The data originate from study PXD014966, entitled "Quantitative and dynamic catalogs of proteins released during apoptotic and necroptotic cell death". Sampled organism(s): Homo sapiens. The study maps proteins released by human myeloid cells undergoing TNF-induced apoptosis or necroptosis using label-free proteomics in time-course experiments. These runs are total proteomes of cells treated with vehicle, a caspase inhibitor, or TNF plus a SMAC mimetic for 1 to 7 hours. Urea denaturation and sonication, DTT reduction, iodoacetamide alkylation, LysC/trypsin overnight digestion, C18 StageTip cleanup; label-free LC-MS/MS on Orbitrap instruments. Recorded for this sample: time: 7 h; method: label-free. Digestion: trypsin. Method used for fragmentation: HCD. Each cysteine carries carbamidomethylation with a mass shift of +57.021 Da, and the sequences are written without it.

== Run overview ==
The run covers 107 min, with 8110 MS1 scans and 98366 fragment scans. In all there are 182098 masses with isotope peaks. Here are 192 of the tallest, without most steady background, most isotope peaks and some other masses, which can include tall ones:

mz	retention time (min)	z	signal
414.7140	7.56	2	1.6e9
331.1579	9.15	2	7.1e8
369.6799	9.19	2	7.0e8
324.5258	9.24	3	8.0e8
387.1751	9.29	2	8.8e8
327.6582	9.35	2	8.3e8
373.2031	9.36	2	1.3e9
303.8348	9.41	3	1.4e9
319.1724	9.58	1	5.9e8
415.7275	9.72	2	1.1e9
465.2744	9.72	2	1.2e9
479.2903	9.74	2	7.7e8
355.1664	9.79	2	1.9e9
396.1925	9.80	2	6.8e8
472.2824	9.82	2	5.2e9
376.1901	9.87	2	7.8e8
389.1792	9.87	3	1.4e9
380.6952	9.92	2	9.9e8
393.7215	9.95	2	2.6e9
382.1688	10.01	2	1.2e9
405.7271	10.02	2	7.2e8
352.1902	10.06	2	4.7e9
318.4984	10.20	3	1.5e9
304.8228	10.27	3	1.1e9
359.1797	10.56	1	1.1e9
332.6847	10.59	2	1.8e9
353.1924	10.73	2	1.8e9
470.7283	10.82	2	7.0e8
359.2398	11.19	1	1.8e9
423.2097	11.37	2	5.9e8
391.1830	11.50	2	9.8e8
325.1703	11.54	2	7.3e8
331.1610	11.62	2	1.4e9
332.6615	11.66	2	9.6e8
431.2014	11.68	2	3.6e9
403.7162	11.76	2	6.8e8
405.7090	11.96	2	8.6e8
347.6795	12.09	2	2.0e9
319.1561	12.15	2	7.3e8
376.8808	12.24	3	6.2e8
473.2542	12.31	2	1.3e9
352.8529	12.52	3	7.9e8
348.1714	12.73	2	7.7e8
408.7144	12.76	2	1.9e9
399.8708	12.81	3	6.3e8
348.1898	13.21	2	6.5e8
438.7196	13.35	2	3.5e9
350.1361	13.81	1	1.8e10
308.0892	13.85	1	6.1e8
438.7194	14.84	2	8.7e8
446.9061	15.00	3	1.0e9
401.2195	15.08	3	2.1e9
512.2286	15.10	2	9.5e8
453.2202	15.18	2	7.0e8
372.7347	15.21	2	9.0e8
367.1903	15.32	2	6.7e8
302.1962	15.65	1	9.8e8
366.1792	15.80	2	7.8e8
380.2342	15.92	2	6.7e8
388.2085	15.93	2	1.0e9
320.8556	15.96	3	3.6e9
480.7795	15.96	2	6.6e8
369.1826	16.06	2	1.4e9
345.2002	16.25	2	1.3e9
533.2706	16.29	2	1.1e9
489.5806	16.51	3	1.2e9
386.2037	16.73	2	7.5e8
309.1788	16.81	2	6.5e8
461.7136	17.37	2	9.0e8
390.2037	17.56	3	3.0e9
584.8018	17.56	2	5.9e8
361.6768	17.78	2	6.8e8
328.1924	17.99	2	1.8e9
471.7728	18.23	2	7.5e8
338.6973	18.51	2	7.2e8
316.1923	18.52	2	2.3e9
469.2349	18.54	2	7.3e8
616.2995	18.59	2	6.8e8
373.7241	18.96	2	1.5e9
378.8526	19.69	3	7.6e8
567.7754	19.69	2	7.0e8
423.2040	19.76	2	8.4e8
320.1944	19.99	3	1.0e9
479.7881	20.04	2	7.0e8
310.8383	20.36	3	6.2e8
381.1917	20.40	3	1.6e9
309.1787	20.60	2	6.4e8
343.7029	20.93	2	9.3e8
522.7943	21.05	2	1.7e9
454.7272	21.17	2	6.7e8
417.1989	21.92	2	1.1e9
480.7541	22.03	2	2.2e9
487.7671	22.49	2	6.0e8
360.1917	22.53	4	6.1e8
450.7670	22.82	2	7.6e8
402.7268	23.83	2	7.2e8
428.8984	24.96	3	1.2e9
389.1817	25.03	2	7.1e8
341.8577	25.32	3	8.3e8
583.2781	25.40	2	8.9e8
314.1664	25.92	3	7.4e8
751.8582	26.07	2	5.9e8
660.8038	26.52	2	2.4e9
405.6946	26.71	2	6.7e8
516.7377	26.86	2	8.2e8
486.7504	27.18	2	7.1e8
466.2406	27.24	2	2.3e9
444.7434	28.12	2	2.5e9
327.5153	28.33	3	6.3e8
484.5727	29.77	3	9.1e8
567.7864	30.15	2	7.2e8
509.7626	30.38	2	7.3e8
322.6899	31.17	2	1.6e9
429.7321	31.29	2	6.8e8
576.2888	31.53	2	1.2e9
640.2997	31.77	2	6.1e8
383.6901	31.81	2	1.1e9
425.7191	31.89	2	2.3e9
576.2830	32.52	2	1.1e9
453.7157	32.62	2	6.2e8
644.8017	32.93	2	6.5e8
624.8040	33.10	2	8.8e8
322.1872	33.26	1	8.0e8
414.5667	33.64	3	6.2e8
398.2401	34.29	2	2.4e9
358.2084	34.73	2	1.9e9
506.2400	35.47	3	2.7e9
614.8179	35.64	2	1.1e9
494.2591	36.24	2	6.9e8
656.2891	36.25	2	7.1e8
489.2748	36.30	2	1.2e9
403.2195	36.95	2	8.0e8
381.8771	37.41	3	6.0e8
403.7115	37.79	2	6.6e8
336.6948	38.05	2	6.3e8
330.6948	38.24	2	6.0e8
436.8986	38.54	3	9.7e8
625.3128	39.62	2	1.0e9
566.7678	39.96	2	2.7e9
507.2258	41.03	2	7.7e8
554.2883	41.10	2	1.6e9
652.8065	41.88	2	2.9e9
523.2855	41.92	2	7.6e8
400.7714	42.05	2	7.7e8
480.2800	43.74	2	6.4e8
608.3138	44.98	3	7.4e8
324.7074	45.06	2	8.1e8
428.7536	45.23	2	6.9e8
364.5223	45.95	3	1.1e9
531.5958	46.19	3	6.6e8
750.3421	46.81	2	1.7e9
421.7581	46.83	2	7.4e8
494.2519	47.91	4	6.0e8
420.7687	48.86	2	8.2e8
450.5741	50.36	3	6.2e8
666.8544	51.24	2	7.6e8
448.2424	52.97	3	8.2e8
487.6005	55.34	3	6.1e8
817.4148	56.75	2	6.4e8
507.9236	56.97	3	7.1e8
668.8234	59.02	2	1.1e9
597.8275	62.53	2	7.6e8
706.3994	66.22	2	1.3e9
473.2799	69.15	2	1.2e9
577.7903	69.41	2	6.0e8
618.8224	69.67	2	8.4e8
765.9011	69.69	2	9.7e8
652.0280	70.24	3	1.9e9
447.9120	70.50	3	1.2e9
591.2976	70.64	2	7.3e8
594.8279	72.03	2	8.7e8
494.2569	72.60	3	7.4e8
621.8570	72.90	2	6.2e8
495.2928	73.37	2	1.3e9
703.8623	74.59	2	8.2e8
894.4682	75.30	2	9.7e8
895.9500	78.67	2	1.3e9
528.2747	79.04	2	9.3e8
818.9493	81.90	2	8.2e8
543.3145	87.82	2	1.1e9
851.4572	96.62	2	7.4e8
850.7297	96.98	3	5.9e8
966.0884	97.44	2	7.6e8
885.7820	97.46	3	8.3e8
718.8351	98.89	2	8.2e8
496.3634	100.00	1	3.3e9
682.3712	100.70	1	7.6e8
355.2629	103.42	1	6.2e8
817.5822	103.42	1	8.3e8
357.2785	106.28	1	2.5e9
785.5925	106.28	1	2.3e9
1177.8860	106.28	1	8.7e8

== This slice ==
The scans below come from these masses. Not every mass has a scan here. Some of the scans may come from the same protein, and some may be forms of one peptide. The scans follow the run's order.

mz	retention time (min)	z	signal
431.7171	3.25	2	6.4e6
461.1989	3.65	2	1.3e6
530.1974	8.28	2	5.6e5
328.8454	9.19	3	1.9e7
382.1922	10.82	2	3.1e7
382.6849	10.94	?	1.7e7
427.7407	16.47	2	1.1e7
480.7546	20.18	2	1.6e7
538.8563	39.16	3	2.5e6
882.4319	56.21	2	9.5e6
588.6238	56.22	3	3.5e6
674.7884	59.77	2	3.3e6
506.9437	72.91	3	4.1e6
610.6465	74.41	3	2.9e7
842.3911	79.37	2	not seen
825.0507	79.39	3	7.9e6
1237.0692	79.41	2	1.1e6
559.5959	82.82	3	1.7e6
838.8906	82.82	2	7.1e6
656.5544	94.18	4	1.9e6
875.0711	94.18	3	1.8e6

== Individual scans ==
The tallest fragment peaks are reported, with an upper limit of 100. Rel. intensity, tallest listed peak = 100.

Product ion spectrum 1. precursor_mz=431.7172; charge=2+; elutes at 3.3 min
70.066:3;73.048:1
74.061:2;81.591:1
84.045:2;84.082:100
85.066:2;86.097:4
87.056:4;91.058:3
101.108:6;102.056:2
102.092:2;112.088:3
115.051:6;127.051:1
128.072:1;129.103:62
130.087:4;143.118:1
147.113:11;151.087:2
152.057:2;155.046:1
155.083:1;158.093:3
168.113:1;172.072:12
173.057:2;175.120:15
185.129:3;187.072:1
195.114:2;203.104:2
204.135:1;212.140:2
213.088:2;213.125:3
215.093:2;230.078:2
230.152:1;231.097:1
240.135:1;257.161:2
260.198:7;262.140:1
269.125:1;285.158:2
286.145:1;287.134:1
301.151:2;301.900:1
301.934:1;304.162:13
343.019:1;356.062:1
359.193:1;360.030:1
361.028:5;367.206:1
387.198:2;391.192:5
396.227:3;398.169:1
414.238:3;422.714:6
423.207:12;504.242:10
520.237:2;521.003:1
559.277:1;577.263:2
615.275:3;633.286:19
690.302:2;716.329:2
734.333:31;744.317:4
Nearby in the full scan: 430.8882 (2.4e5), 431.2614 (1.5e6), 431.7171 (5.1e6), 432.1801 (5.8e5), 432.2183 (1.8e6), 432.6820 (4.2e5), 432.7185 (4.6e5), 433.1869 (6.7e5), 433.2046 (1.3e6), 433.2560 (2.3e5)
Fragment ions:
| m/z | ion |
|---|---|
| 175.12 | y1 |
| 304.16 | y2 |
| 504.24 | y4 |
| 633.29 | y5 |
| 734.33 | y6 |
| 230.15 | b2 |
| 359.19 | b3 |
| 559.28 | b5 |
| 158.09 | y1-NH3 |
| 287.13 | y2-NH3 |
| 615.28 | y5-H2O |
| 716.33 | y6-H2O |
| 212.14 | b2-H2O |
| 213.13 | b2-NH3 |
| 101.11 | a1 |
| 422.71 | prec-H2O(2+) |
| 423.21 | prec-NH3(2+) |
| 74.06 | imm. T |
| 84.05 | imm. E-H2O |
| 84.08 | imm. K-NH3 |
| 102.06 | imm. E |
| 112.09 | imm. R-NH3 |
Shortlist:
- KTEAEER [0.99]

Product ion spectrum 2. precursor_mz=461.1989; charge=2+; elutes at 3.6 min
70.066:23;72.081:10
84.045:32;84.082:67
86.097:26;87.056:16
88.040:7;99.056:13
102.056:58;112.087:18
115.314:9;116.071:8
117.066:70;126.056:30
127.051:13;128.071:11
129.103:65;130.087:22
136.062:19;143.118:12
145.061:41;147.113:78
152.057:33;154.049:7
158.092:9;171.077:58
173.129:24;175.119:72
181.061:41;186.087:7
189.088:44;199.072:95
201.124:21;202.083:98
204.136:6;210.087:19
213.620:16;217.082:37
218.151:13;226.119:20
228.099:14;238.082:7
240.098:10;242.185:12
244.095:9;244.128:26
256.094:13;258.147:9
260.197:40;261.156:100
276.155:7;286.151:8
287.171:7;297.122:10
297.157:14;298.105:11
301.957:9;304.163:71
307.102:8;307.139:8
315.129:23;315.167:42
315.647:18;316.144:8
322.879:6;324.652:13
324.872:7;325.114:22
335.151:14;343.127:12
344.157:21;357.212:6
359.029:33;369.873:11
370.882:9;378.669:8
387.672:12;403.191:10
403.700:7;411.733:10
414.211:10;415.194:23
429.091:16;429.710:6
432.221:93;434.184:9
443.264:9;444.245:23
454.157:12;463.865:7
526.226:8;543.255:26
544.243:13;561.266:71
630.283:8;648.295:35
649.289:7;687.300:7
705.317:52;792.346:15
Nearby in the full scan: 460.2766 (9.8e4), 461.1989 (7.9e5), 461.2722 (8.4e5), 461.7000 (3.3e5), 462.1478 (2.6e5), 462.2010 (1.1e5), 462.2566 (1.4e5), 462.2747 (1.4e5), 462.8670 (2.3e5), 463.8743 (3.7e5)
Fragment ions:
| m/z | ion |
|---|---|
| 175.12 | y1 |
| 304.16 | y2 |
| 432.22 | y3 |
| 561.27 | y4 |
| 648.30 | y5 |
| 324.65 | y5(2+) |
| 705.32 | y6 |
| 792.35 | y7 |
| 217.08 | b2 |
| 158.09 | y1-NH3 |
| 286.15 | y2-H2O |
| 414.21 | y3-H2O |
| 415.19 | y3-NH3 |
| 543.26 | y4-H2O |
| 630.28 | y5-H2O |
| 315.65 | y5-H2O(2+) |
| 687.30 | y6-H2O |
| 344.16 | y6-H2O(2+) |
| 387.67 | y7-H2O(2+) |
| 199.07 | b2-H2O |
| 256.09 | b3-H2O |
| 343.13 | b4-H2O |
| 102.06 | a1 |
| 189.09 | a2 |
| 84.05 | imm. E-H2O |
| 112.09 | imm. R-NH3 |
Shortlist:
- ESGSEQER [0.99]

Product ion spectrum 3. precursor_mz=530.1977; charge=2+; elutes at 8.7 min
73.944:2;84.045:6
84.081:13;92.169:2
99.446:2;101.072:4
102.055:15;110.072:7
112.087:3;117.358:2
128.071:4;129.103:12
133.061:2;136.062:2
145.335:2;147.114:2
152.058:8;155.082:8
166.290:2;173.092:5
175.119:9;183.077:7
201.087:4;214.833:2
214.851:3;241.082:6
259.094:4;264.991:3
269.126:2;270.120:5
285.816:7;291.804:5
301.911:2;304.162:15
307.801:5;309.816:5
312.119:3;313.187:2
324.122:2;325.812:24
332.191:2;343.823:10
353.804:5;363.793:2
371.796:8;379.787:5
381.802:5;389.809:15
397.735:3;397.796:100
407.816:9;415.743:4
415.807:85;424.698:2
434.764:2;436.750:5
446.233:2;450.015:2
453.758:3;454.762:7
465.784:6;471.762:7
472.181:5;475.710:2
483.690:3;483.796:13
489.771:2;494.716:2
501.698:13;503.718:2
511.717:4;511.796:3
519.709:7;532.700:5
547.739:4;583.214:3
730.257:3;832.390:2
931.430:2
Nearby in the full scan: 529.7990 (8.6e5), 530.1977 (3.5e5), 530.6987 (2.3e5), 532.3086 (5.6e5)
Fragment ions:
| m/z | ion |
|---|---|
| 133.06 | y1 |
| 270.12 | y2 |
| 472.18 | y4 |
| 730.26 | y6 |
| 201.09 | b2 |
| 583.21 | y5-H2O |
| 183.08 | b2-H2O |
| 312.12 | b3-H2O |
| 102.06 | a1 |
| 173.09 | a2 |
| 84.05 | imm. E-H2O |
| 110.07 | imm. H |
Shortlist:
- EAEEESDHN [0.90]

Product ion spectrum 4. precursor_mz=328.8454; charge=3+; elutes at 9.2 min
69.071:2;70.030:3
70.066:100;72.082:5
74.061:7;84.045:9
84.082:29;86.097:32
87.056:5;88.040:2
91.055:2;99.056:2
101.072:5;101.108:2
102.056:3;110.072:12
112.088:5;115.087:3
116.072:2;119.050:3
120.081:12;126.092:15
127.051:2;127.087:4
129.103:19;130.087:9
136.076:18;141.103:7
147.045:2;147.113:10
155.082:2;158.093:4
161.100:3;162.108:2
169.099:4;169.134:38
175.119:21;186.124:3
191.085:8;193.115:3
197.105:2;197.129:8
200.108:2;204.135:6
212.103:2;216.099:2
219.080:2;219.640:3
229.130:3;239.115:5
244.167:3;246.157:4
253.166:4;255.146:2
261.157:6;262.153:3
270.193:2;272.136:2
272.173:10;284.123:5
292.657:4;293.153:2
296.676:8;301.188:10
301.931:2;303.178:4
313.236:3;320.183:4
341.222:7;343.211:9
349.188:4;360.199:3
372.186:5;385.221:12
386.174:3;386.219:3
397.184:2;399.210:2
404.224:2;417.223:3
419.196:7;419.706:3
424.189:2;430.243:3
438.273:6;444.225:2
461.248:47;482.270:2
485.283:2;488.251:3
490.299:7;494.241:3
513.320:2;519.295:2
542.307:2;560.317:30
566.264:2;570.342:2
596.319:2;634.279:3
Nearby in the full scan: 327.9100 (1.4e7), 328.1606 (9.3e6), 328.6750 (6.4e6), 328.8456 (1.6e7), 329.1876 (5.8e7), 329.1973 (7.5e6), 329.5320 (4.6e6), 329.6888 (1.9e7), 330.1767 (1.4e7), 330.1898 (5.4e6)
Fragment ions:
| m/z | ion |
|---|---|
| 147.11 | y1 |
| 74.06 | y1(2+) |
| 204.14 | y2 |
| 261.16 | y3 |
| 270.19 | b2 |
| 385.22 | b3 |
| 193.12 | b3(2+) |
| 482.27 | b4 |
| 596.32 | b5 |
| 419.71 | b8(2+) |
| 129.10 | y1-H2O |
| 130.09 | y1-NH3 |
| 186.12 | y2-H2O |
| 372.19 | y4-NH3 |
| 253.17 | b2-NH3 |
| 127.09 | b2-NH3(2+) |
| 397.18 | int(PNQG) |
| 70.07 | imm. P |
| 84.05 | imm. Q-NH3 |
| 84.08 | imm. K-NH3 |
| 86.10 | imm. L/I |
| 87.06 | imm. N |
| 88.04 | imm. D |
| 101.07 | imm. Q |
| 101.11 | imm. K |
| 112.09 | imm. R-NH3 |
Shortlist:
- IRDPNQGGK [0.99]

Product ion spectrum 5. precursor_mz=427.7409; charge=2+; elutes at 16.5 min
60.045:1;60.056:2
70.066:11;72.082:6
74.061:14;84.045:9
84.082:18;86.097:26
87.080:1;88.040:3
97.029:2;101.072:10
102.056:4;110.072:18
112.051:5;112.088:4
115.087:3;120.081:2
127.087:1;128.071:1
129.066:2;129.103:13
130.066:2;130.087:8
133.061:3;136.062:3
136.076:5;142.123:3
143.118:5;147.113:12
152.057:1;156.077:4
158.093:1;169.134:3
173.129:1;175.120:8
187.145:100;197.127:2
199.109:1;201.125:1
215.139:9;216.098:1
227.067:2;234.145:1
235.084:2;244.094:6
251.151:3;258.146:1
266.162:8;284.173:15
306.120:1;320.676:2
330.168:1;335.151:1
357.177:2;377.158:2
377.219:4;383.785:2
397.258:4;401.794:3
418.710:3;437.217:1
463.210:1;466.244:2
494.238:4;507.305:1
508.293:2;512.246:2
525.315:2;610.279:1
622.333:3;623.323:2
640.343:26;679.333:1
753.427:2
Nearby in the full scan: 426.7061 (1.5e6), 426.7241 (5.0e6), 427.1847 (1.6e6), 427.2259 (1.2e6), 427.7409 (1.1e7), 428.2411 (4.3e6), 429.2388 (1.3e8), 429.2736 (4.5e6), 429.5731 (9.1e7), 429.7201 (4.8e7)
Fragment ions:
| m/z | ion |
|---|---|
| 147.11 | y1 |
| 284.17 | y2 |
| 397.26 | y3 |
| 525.32 | y4 |
| 640.34 | y5 |
| 320.68 | y5(2+) |
| 753.43 | y6 |
| 377.22 | y6(2+) |
| 215.14 | b2 |
| 330.17 | b3 |
| 129.10 | y1-H2O |
| 130.09 | y1-NH3 |
| 266.16 | y2-H2O |
| 507.31 | y4-H2O |
| 508.29 | y4-NH3 |
| 622.33 | y5-H2O |
| 623.32 | y5-NH3 |
| 197.13 | b2-H2O |
| 74.06 | a1 |
| 187.15 | a2 |
| 216.10 | int(DQ-CO) |
| 244.09 | int(DQ) |
| 251.15 | int(IH) |
| 357.18 | int(IDQ) |
| 494.24 | int(DQIH) |
| 84.05 | imm. Q-NH3 |
| 84.08 | imm. K-NH3 |
| 86.10 | imm. L/I |
| 88.04 | imm. D |
| 101.07 | imm. Q |
| 110.07 | imm. H |
Shortlist:
- TIDQIHK [0.99]

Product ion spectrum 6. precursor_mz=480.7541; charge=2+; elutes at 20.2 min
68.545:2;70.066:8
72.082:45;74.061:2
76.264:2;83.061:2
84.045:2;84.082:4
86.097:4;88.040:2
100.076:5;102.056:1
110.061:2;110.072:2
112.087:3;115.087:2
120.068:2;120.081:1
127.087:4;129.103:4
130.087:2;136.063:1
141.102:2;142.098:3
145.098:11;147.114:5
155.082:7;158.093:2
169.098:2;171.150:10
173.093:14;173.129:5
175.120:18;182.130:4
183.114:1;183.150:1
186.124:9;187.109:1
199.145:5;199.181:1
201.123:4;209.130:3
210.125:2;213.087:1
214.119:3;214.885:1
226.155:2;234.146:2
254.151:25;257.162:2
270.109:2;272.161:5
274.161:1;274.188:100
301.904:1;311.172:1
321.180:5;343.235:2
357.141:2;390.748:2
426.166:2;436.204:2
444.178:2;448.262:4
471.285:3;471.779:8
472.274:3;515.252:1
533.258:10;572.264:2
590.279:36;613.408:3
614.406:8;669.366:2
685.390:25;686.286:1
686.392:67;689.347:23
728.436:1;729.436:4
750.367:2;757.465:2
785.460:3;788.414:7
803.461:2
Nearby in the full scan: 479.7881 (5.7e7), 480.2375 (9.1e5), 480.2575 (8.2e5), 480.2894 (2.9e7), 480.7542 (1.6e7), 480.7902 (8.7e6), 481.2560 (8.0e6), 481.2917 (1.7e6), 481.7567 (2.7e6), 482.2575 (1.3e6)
Fragment ions:
| m/z | ion |
|---|---|
| 147.11 | y1 |
| 234.15 | y2 |
| 321.18 | y3 |
| 436.20 | y4 |
| 533.26 | y5 |
| 590.28 | y6 |
| 689.35 | y7 |
| 788.41 | y8 |
| 173.09 | b2 |
| 272.16 | b3 |
| 129.10 | y1-H2O |
| 130.09 | y1-NH3 |
| 515.25 | y5-H2O |
| 572.26 | y6-H2O |
| 155.08 | b2-H2O |
| 254.15 | b3-H2O |
| 145.10 | a2 |
| 270.11 | int(GPD) |
| 357.14 | int(GPDS) |
| 70.07 | imm. P |
| 72.08 | imm. V |
| 74.06 | imm. T |
| 84.08 | imm. K-NH3 |
| 88.04 | imm. D |
Shortlist:
- ATVVGPDSSK [0.99]

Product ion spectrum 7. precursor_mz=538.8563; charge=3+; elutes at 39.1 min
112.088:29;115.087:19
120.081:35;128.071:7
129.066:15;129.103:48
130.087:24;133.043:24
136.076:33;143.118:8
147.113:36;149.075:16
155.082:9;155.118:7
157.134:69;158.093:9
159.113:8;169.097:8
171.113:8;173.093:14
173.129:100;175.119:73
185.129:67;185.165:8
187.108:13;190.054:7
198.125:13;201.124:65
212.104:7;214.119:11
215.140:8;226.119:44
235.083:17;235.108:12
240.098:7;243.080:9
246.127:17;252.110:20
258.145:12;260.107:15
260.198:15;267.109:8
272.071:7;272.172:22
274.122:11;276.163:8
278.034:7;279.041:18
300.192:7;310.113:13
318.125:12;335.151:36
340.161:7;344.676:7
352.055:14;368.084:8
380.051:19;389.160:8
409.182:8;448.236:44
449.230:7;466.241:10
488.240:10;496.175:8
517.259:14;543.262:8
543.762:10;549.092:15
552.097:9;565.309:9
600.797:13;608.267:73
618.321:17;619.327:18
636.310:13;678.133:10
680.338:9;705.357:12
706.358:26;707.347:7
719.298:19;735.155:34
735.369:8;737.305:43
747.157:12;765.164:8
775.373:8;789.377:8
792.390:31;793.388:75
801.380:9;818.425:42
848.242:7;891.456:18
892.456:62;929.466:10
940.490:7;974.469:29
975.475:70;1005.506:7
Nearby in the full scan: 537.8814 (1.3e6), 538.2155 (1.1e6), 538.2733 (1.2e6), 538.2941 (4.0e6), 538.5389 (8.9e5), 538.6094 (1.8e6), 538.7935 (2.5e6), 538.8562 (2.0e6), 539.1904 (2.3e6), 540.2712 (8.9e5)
Fragment ions:
| m/z | ion |
|---|---|
| 175.12 | y1 |
| 335.15 | y2 |
| 448.24 | y3 |
| 608.27 | y4 |
| 737.31 | y5 |
| 252.11 | b2 |
| 549.09 | b4 |
| 678.13 | b5 |
| 765.16 | b6 |
| 158.09 | y1-NH3 |
| 318.13 | y2-NH3 |
| 719.30 | y5-H2O |
| 235.08 | b2-NH3 |
| 747.16 | b6-H2O |
| 112.09 | imm. R-NH3 |
| 133.04 | imm. C(cam) |
Shortlist:
- NHDEESLECLCR + an iron(III) ion in place of three protons (+52.911 Da) (site open) [0.90]

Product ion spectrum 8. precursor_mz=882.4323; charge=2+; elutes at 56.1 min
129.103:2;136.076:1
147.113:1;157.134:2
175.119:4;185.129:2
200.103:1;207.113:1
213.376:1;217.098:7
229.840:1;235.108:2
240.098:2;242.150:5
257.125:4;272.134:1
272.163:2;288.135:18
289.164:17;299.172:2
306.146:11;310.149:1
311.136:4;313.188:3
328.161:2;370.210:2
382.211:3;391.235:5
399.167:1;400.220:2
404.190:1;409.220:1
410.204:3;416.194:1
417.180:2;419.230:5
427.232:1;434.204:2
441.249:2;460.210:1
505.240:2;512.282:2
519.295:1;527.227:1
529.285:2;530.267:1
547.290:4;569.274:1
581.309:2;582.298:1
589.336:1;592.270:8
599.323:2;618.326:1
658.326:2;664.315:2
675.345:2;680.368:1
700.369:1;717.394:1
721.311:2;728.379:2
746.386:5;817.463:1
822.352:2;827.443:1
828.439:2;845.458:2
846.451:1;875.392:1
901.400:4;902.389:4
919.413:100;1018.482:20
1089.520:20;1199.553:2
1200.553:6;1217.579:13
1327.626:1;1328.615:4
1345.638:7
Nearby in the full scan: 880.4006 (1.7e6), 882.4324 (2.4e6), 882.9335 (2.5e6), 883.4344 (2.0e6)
Fragment ions:
| m/z | ion |
|---|---|
| 175.12 | y1 |
| 289.16 | y2 |
| 404.19 | y3 |
| 505.24 | y4 |
| 592.27 | y5 |
| 721.31 | y6 |
| 919.41 | y8 |
| 460.21 | y8(2+) |
| 1018.48 | y9 |
| 1089.52 | y10 |
| 1217.58 | y11 |
| 1345.64 | y12 |
| 235.11 | b2 |
| 306.15 | b3 |
| 419.23 | b4 |
| 547.29 | b5 |
| 675.35 | b6 |
| 746.39 | b7 |
| 845.46 | b8 |
| 272.13 | y2-NH3 |
| 901.40 | y8-H2O |
| 902.39 | y8-NH3 |
| 1200.55 | y11-NH3 |
| 1327.63 | y12-H2O |
| 1328.62 | y12-NH3 |
| 664.32 | y12-H2O(2+) |
| 217.10 | b2-H2O |
| 288.14 | b3-H2O |
| 530.27 | b5-NH3 |
| 658.33 | b6-NH3 |
| 728.38 | b7-H2O |
| 827.44 | b8-H2O |
| 207.11 | a2 |
| 391.24 | a4 |
| 519.30 | a5 |
| 817.46 | a8 |
| 157.13 | int(AL-CO) |
| 185.13 | int(AL) |
| 200.10 | int(QA) |
| 242.15 | int(LQ) |
| 257.13 | int(QQ) |
| 272.16 | int(SAL) |
| 299.17 | int(QAV) |
| 313.19 | int(ALQ) |
| 328.16 | int(QQA) |
| 370.21 | int(LQQ) |
| 400.22 | int(SALQ) |
| 427.23 | int(QQAV) |
| 441.25 | int(ALQQ) |
Shortlist:
- FSALQQAVPTESTDNR [0.99]

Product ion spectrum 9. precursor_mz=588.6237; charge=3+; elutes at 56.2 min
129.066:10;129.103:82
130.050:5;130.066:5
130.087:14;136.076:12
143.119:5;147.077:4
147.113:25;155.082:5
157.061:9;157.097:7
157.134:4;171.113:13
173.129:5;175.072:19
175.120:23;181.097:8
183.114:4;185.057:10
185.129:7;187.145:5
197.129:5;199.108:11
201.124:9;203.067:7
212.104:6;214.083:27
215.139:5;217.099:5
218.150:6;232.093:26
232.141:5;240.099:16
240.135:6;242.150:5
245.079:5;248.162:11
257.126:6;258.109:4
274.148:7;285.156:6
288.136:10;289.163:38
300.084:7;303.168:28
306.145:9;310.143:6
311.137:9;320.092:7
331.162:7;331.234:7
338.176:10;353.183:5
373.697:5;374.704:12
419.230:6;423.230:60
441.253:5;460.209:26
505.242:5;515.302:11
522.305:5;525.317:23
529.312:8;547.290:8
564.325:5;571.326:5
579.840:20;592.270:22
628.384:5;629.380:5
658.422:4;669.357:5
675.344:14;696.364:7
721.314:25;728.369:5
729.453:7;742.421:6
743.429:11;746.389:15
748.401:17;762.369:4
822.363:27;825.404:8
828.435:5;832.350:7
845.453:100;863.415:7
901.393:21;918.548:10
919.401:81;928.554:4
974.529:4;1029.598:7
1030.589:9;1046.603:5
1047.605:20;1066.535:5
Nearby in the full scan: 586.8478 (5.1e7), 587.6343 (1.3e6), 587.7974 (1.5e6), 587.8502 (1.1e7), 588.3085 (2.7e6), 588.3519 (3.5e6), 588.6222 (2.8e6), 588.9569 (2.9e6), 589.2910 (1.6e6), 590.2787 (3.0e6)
Same neutral mass as scan 8, at another charge and at about the same time. Recurring here: that scan's b7, b8, y1, y2, y4, y5, y6 and y8(2+).
Fragment ions:
| m/z | ion |
|---|---|
| 175.12 | y1 |
| 289.16 | y2 |
| 505.24 | y4 |
| 592.27 | y5 |
| 721.31 | y6 |
| 822.36 | y7 |
| 460.21 | y8(2+) |
| 306.15 | b3 |
| 419.23 | b4 |
| 547.29 | b5 |
| 675.34 | b6 |
| 746.39 | b7 |
| 845.45 | b8 |
| 217.10 | b2-H2O |
| 288.14 | b3-H2O |
| 728.37 | b7-H2O |
| 828.44 | b8-NH3 |
Shortlist:
- FSALQQAVPTESTDNR [0.99]
Looks chimeric with: SSGVPPEVFTR [z=2] - b2 175.07, b3 232.09, b4 331.16, y4 522.31, y6 748.40

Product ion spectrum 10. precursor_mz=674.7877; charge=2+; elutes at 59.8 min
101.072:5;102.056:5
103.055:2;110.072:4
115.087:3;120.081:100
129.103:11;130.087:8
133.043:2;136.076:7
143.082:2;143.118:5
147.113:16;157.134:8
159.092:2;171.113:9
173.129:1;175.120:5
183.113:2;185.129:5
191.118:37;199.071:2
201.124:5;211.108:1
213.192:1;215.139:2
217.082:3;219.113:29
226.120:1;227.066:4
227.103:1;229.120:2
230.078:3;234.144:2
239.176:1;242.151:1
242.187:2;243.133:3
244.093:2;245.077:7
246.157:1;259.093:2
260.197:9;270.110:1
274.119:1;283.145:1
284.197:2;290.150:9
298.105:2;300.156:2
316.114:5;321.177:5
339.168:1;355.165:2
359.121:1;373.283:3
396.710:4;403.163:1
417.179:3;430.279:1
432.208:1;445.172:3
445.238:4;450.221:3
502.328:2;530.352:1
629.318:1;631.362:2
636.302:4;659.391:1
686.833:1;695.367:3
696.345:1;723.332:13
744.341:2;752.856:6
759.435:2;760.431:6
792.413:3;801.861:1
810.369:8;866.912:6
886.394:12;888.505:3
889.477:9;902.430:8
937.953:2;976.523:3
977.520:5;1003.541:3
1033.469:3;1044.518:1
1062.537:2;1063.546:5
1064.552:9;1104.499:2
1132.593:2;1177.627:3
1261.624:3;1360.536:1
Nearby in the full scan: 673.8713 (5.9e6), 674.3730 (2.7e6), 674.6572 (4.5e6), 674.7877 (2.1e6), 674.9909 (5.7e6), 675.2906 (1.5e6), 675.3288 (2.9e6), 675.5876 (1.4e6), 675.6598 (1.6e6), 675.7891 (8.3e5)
Fragment ions:
| m/z | ion |
|---|---|
| 147.11 | y1 |
| 234.14 | y2 |
| 321.18 | y3 |
| 450.22 | y4 |
| 636.30 | y5 |
| 723.33 | y6 |
| 886.39 | y7 |
| 1033.47 | y8 |
| 1104.50 | y9 |
| 245.08 | b2 |
| 316.11 | b3 |
| 129.10 | y1-H2O |
| 130.09 | y1-NH3 |
| 432.21 | y4-H2O |
| 227.07 | b2-H2O |
| 298.11 | b3-H2O |
| 445.17 | b4-H2O |
| 102.06 | a1 |
| 217.08 | a2 |
| 403.16 | int(SWE) |
| 120.08 | imm. F |
| 136.08 | imm. Y |
| 159.09 | imm. W |
Shortlist:
- EDAFYSWESSK [0.99]
Looks chimeric with: FAALDNEEEDKEEEIIK [z=3] - b2 219.11, y2 260.20, b3 290.15, y3 373.28, y4 502.33, y7 888.51, y10 1261.62

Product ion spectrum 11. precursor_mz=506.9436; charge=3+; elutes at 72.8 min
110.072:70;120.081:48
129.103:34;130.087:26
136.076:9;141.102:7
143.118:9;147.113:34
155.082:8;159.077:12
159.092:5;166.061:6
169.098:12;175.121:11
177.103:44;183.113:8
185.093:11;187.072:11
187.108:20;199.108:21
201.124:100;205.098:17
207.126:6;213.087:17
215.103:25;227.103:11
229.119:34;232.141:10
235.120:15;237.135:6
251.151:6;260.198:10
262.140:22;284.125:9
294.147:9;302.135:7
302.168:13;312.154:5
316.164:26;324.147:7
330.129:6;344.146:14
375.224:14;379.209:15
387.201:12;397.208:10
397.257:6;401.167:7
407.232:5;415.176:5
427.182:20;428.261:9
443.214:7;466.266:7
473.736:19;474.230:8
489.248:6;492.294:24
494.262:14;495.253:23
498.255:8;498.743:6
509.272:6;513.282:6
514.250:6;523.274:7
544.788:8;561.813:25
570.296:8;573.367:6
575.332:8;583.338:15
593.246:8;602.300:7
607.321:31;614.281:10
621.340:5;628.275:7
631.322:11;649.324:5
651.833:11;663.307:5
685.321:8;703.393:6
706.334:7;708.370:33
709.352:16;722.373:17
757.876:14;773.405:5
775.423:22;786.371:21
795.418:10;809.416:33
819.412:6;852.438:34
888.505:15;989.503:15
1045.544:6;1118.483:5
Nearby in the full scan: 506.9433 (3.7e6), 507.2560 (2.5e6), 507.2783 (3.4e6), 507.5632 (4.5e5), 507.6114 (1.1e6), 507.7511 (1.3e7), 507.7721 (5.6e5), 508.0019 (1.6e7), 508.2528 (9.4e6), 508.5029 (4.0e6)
Fragment ions:
| m/z | ion |
|---|---|
| 147.11 | y1 |
| 262.14 | y2 |
| 375.22 | y3 |
| 573.37 | y5 |
| 775.42 | y7 |
| 888.51 | y8 |
| 513.28 | y9(2+) |
| 561.81 | y10(2+) |
| 227.10 | b2 |
| 284.13 | b3 |
| 397.21 | b4 |
| 494.26 | b5 |
| 631.32 | b6 |
| 316.16 | b6(2+) |
| 473.74 | b9(2+) |
| 523.27 | b10(2+) |
| 129.10 | y1-H2O |
| 130.09 | y1-NH3 |
| 379.21 | y7-H2O(2+) |
| 199.11 | a2 |
| 466.27 | a5 |
| 302.14 | int(SDV) |
| 110.07 | imm. H |
Shortlist:
- PEGLPHISDVVLDK [0.99]

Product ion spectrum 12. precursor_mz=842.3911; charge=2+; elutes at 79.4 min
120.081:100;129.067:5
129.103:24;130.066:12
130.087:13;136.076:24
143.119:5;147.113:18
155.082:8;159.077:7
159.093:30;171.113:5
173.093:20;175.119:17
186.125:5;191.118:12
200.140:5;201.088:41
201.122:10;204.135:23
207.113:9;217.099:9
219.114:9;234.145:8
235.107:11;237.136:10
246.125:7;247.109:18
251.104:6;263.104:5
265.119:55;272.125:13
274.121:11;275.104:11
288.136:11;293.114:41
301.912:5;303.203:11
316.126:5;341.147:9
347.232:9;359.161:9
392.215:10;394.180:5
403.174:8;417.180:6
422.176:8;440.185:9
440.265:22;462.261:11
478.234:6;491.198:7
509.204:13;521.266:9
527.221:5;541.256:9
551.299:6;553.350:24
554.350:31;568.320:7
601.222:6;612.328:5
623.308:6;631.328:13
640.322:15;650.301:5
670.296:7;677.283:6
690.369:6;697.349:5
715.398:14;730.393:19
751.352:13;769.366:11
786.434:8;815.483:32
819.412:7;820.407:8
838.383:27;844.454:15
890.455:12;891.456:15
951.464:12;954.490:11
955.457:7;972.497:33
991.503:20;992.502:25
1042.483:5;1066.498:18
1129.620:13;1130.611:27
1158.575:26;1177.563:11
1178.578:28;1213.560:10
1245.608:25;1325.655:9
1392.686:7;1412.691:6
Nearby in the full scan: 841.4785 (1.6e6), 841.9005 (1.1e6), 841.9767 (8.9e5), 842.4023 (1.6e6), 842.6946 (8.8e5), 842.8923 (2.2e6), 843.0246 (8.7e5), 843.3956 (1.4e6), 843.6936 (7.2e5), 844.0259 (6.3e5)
Fragment ions:
| m/z | ion |
|---|---|
| 147.11 | y1 |
| 392.22 | y4 |
| 521.27 | y5 |
| 650.30 | y6 |
| 751.35 | y7 |
| 838.38 | y8 |
| 951.46 | y9 |
| 1066.50 | y10 |
| 1213.56 | y11 |
| 129.10 | y1-H2O |
| 130.09 | y1-NH3 |
| 769.37 | y14-H2O(2+) |
| 120.08 | imm. F |
Shortlist:
- QDNLFDISTEEGSTK [0.98]

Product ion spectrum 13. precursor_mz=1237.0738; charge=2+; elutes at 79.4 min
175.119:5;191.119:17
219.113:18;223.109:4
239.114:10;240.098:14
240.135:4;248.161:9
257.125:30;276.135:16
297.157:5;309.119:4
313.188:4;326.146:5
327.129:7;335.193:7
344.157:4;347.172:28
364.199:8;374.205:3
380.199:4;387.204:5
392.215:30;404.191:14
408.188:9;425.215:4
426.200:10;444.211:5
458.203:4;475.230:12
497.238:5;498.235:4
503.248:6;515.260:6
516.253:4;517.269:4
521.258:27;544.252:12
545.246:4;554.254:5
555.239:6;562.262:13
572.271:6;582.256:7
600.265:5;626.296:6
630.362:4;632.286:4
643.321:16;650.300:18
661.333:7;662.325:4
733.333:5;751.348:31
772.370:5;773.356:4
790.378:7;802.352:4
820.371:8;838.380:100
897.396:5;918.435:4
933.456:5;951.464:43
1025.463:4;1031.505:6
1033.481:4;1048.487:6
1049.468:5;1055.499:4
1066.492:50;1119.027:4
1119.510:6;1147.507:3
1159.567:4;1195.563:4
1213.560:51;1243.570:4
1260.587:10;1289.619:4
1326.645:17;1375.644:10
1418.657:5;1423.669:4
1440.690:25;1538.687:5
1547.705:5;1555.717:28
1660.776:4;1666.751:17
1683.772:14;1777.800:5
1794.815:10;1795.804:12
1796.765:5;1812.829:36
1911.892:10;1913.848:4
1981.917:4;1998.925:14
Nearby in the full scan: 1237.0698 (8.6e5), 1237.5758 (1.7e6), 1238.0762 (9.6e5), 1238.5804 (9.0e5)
Compared with scan 12, this peptide measures about 789.37 Da heavier. The peaks in common include that scan's y4, y5, y6, y7, y8, y9, y10 and y11.
Fragment ions:
| m/z | ion |
|---|---|
| 248.16 | y2 |
| 335.19 | y3 |
| 392.22 | y4 |
| 521.26 | y5 |
| 650.30 | y6 |
| 751.35 | y7 |
| 838.38 | y8 |
| 951.46 | y9 |
| 1066.49 | y10 |
| 1213.56 | y11 |
| 1326.65 | y12 |
| 1440.69 | y13 |
| 1555.72 | y14 |
| 1683.77 | y15 |
| 1812.83 | y16 |
| 1911.89 | y17 |
| 1998.93 | y18 |
| 219.11 | b2 |
| 347.17 | b3 |
| 475.23 | b4 |
| 562.26 | b5 |
| 661.33 | b6 |
| 790.38 | b7 |
| 918.44 | b8 |
| 1147.51 | b10 |
| 1260.59 | b11 |
| 374.21 | y4-H2O |
| 503.25 | y5-H2O |
| 632.29 | y6-H2O |
| 733.33 | y7-H2O |
| 820.37 | y8-H2O |
| 933.46 | y9-H2O |
| 1048.49 | y10-H2O |
| 1049.47 | y10-NH3 |
| 1423.67 | y13-NH3 |
| 1538.69 | y14-NH3 |
| 1666.75 | y15-NH3 |
| 1794.82 | y16-H2O |
| 1795.80 | y16-NH3 |
| 1119.51 | y20-NH3(2+) |
| 458.20 | b4-NH3 |
| 544.25 | b5-H2O |
| 643.32 | b6-H2O |
| 772.37 | b7-H2O |
| 1243.57 | b11-NH3 |
| 191.12 | a2 |
| 257.13 | int(QQ) |
| 276.14 | int(FQ) |
| 326.15 | int(QQS-H2O) |
| 344.16 | int(QQS) |
| 404.19 | int(FQQ) |
| 444.21 | int(QSVE) |
Shortlist:
- AFQQSVEQDNLFDISTEEGSTK [0.99]

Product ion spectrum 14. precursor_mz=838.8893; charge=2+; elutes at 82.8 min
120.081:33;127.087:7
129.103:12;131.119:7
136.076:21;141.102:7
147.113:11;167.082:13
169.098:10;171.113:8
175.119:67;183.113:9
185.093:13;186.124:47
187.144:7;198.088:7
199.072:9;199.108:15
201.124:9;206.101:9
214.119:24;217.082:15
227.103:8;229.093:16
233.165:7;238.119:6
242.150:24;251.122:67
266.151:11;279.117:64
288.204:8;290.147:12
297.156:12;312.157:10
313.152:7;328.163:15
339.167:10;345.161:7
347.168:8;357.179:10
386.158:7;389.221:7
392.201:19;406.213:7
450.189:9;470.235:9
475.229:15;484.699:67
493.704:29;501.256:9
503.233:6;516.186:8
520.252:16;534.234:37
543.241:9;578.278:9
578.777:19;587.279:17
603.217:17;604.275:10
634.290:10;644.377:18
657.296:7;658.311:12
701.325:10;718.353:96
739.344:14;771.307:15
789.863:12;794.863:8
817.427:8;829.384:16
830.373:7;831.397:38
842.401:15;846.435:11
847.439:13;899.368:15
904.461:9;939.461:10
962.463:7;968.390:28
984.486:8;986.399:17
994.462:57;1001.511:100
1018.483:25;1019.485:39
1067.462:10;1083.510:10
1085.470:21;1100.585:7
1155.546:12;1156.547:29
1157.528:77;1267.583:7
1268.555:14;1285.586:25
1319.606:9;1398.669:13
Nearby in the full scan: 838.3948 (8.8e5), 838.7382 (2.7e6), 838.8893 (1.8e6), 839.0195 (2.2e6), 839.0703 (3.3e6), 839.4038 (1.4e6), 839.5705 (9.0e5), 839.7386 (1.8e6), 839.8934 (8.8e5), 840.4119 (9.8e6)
Fragment ions:
| m/z | ion |
|---|---|
| 175.12 | y1 |
| 290.15 | y2 |
| 347.17 | y3 |
| 475.23 | y4 |
| 604.28 | y5 |
| 831.40 | y7 |
| 994.46 | y8 |
| 1157.53 | y9 |
| 1285.59 | y10 |
| 1398.67 | y11 |
| 279.12 | b2 |
| 392.20 | b3 |
| 1267.58 | y10-H2O |
| 1268.56 | y10-NH3 |
| 634.29 | y10-H2O(2+) |
| 503.23 | b4-NH3 |
| 251.12 | a2 |
| 830.37 | prec-NH3(2+) |
| 339.17 | int(LNE-H2O) |
| 357.18 | int(LNE) |
| 389.22 | int(FLQ) |
| 120.08 | imm. F |
| 136.08 | imm. Y |
Shortlist:
- MFLQYYLNEQGDR [0.99]

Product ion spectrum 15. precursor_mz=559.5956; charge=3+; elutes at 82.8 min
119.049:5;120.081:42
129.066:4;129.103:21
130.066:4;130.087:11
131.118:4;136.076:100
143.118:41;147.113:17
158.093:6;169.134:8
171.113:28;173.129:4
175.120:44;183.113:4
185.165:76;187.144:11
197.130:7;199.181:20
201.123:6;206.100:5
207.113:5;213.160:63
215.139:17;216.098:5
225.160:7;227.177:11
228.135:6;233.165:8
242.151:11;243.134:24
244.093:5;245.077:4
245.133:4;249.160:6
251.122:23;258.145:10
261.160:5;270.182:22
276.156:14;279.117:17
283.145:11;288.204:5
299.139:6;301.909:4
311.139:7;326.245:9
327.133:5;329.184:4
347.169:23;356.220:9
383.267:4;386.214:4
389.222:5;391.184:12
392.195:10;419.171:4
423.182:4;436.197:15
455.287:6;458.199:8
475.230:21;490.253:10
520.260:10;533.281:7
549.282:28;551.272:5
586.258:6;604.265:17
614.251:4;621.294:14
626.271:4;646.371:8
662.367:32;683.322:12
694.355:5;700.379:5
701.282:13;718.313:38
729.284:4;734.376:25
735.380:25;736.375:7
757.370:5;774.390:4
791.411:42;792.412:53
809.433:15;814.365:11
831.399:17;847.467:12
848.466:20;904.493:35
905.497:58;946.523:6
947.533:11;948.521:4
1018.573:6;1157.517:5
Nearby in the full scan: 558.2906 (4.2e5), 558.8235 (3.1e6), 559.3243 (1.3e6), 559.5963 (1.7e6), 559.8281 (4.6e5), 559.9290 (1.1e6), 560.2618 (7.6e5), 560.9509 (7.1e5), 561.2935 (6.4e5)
The same neutral mass as scan 14, in a different charge state and at about the same time. The peaks in common include that scan's b2, b3, y1, y3, y4, y5, y7 and y9.
Fragment ions:
| m/z | ion |
|---|---|
| 175.12 | y1 |
| 347.17 | y3 |
| 475.23 | y4 |
| 604.27 | y5 |
| 718.31 | y6 |
| 831.40 | y7 |
| 1157.52 | y9 |
| 279.12 | b2 |
| 392.20 | b3 |
| 520.26 | b4 |
| 683.32 | b5 |
| 158.09 | y1-NH3 |
| 458.20 | y4-NH3 |
| 586.26 | y5-H2O |
| 701.28 | y6-NH3 |
| 814.37 | y7-NH3 |
| 251.12 | a2 |
| 389.22 | int(FLQ) |
| 120.08 | imm. F |
| 136.08 | imm. Y |
Shortlist:
- MFLQYYLNEQGDR [0.99]
Looks chimeric with: GIVILMVDEK [z=2] - y1 147.11, b2 171.11, b3 270.18, y2 276.16, b4 383.27, y3 391.18, y4 490.25, y5 621.29, y6 734.38, y7 847.47, y8 946.52

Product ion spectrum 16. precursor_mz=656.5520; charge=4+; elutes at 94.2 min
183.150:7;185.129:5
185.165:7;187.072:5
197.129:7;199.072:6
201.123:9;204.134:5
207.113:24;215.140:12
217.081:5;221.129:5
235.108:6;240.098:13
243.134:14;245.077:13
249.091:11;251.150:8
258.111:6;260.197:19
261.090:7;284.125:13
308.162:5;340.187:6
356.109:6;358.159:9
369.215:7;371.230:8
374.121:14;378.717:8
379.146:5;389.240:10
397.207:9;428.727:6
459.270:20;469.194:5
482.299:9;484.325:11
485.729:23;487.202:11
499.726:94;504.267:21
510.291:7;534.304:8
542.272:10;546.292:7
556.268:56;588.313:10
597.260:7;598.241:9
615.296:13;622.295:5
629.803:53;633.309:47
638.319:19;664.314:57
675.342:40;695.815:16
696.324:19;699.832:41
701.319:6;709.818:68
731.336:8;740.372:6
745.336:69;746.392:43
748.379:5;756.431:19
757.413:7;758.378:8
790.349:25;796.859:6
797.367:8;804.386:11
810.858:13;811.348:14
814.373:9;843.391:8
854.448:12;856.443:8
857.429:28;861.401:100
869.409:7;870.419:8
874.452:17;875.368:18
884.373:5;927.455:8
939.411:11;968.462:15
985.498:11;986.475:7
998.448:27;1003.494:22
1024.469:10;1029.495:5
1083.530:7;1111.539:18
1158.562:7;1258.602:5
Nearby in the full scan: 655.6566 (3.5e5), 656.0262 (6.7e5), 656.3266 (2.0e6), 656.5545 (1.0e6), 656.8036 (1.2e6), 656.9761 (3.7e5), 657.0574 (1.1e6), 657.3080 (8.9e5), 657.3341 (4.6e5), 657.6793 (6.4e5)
Fragment ions:
| m/z | ion |
|---|---|
| 260.20 | y2 |
| 389.24 | y3 |
| 504.27 | y4 |
| 633.31 | y5 |
| 746.39 | y6 |
| 874.45 | y7 |
| 1003.49 | y8 |
| 731.34 | y18(3+) |
| 790.35 | b6 |
| 998.45 | b8 |
| 499.73 | b8(2+) |
| 1111.54 | b9 |
| 556.27 | b9(2+) |
| 1258.60 | b10 |
| 629.80 | b10(2+) |
| 709.82 | b11(2+) |
| 745.34 | b12(2+) |
| 810.86 | b13(2+) |
| 875.37 | b14(2+) |
| 939.41 | b15(2+) |
| 371.23 | y3-H2O |
| 615.30 | y5-H2O |
| 856.44 | y7-H2O |
| 857.43 | y7-NH3 |
| 428.73 | y7-H2O(2+) |
| 986.48 | y8-NH3 |
| 804.39 | y13-H2O(2+) |
| 1083.53 | a9 |
| 187.07 | int(DA) |
| 215.14 | int(IE-CO) |
| 217.08 | int(ED-CO) |
| 240.10 | int(EQ-H2O) |
| 243.13 | int(IE) |
| 245.08 | int(ED) |
| 251.15 | int(HI) |
| 258.11 | int(EQ) |
| 261.09 | int(ME) |
| 356.11 | int(EDE-H2O) |
| 358.16 | int(IED) |
| 374.12 | int(EDE) |
| 379.15 | int(FCA) |
| 487.20 | int(IEDE) |
Shortlist:
- RFQQDDAHIFCAMEQIEDEIK [0.99]

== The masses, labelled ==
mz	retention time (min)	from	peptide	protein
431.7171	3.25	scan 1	KTEAEER	PDCD11
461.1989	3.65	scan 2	ESGSEQER	PDCD11
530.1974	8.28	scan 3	EAEEESDHN	EIF4G1
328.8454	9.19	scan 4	IRDPNQGGK	EIF4G1 (or a close relative)
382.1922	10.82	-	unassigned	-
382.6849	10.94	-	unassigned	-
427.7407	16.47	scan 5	TIDQIHK	EIF4G1
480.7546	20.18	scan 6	ATVVGPDSSK	PDCD11
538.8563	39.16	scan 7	NHDEESLECLCR and an iron(III) ion in place of three protons (+52.911 Da), position not fixed by the fragments	EIF4G1 (or a close relative)
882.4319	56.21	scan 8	FSALQQAVPTESTDNR	EIF4G1
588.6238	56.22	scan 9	FSALQQAVPTESTDNR	EIF4G1
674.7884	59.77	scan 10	EDAFYSWESSK	EIF4G1
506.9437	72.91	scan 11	PEGLPHISDVVLDK	EIF4G1
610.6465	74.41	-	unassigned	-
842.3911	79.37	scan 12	QDNLFDISTEEGSTK	PDCD11
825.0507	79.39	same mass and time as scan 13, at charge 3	AFQQSVEQDNLFDISTEEGSTK	PDCD11
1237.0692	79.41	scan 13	AFQQSVEQDNLFDISTEEGSTK	PDCD11
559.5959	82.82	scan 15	MFLQYYLNEQGDR	NOP10
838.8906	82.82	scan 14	MFLQYYLNEQGDR	NOP10
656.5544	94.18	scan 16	RFQQDDAHIFCAMEQIEDEIK	TARS1
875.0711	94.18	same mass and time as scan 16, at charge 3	RFQQDDAHIFCAMEQIEDEIK	TARS1

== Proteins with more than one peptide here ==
- Scans 1, 2, 6, 12 and 13: 5 peptides of Protein RRP5 homolog (PDCD11, Q14690). These scans cover residues 22-43, 1205-1214, 1421-1427 and 1475-1482 of its 1871 residues.
- Scans 3, 4, 5, 7, 8, 9, 10 and 11: 7 peptides of Eukaryotic translation initiation factor 4 gamma 1 (EIF4G1, Q04637). These scans cover residues 182-190, 630-643, 926-937, 1001-1007, 1123-1138, 1557-1567 and 1591-1599 of its 1599 residues. 2 of the peptides could also come from a close relative.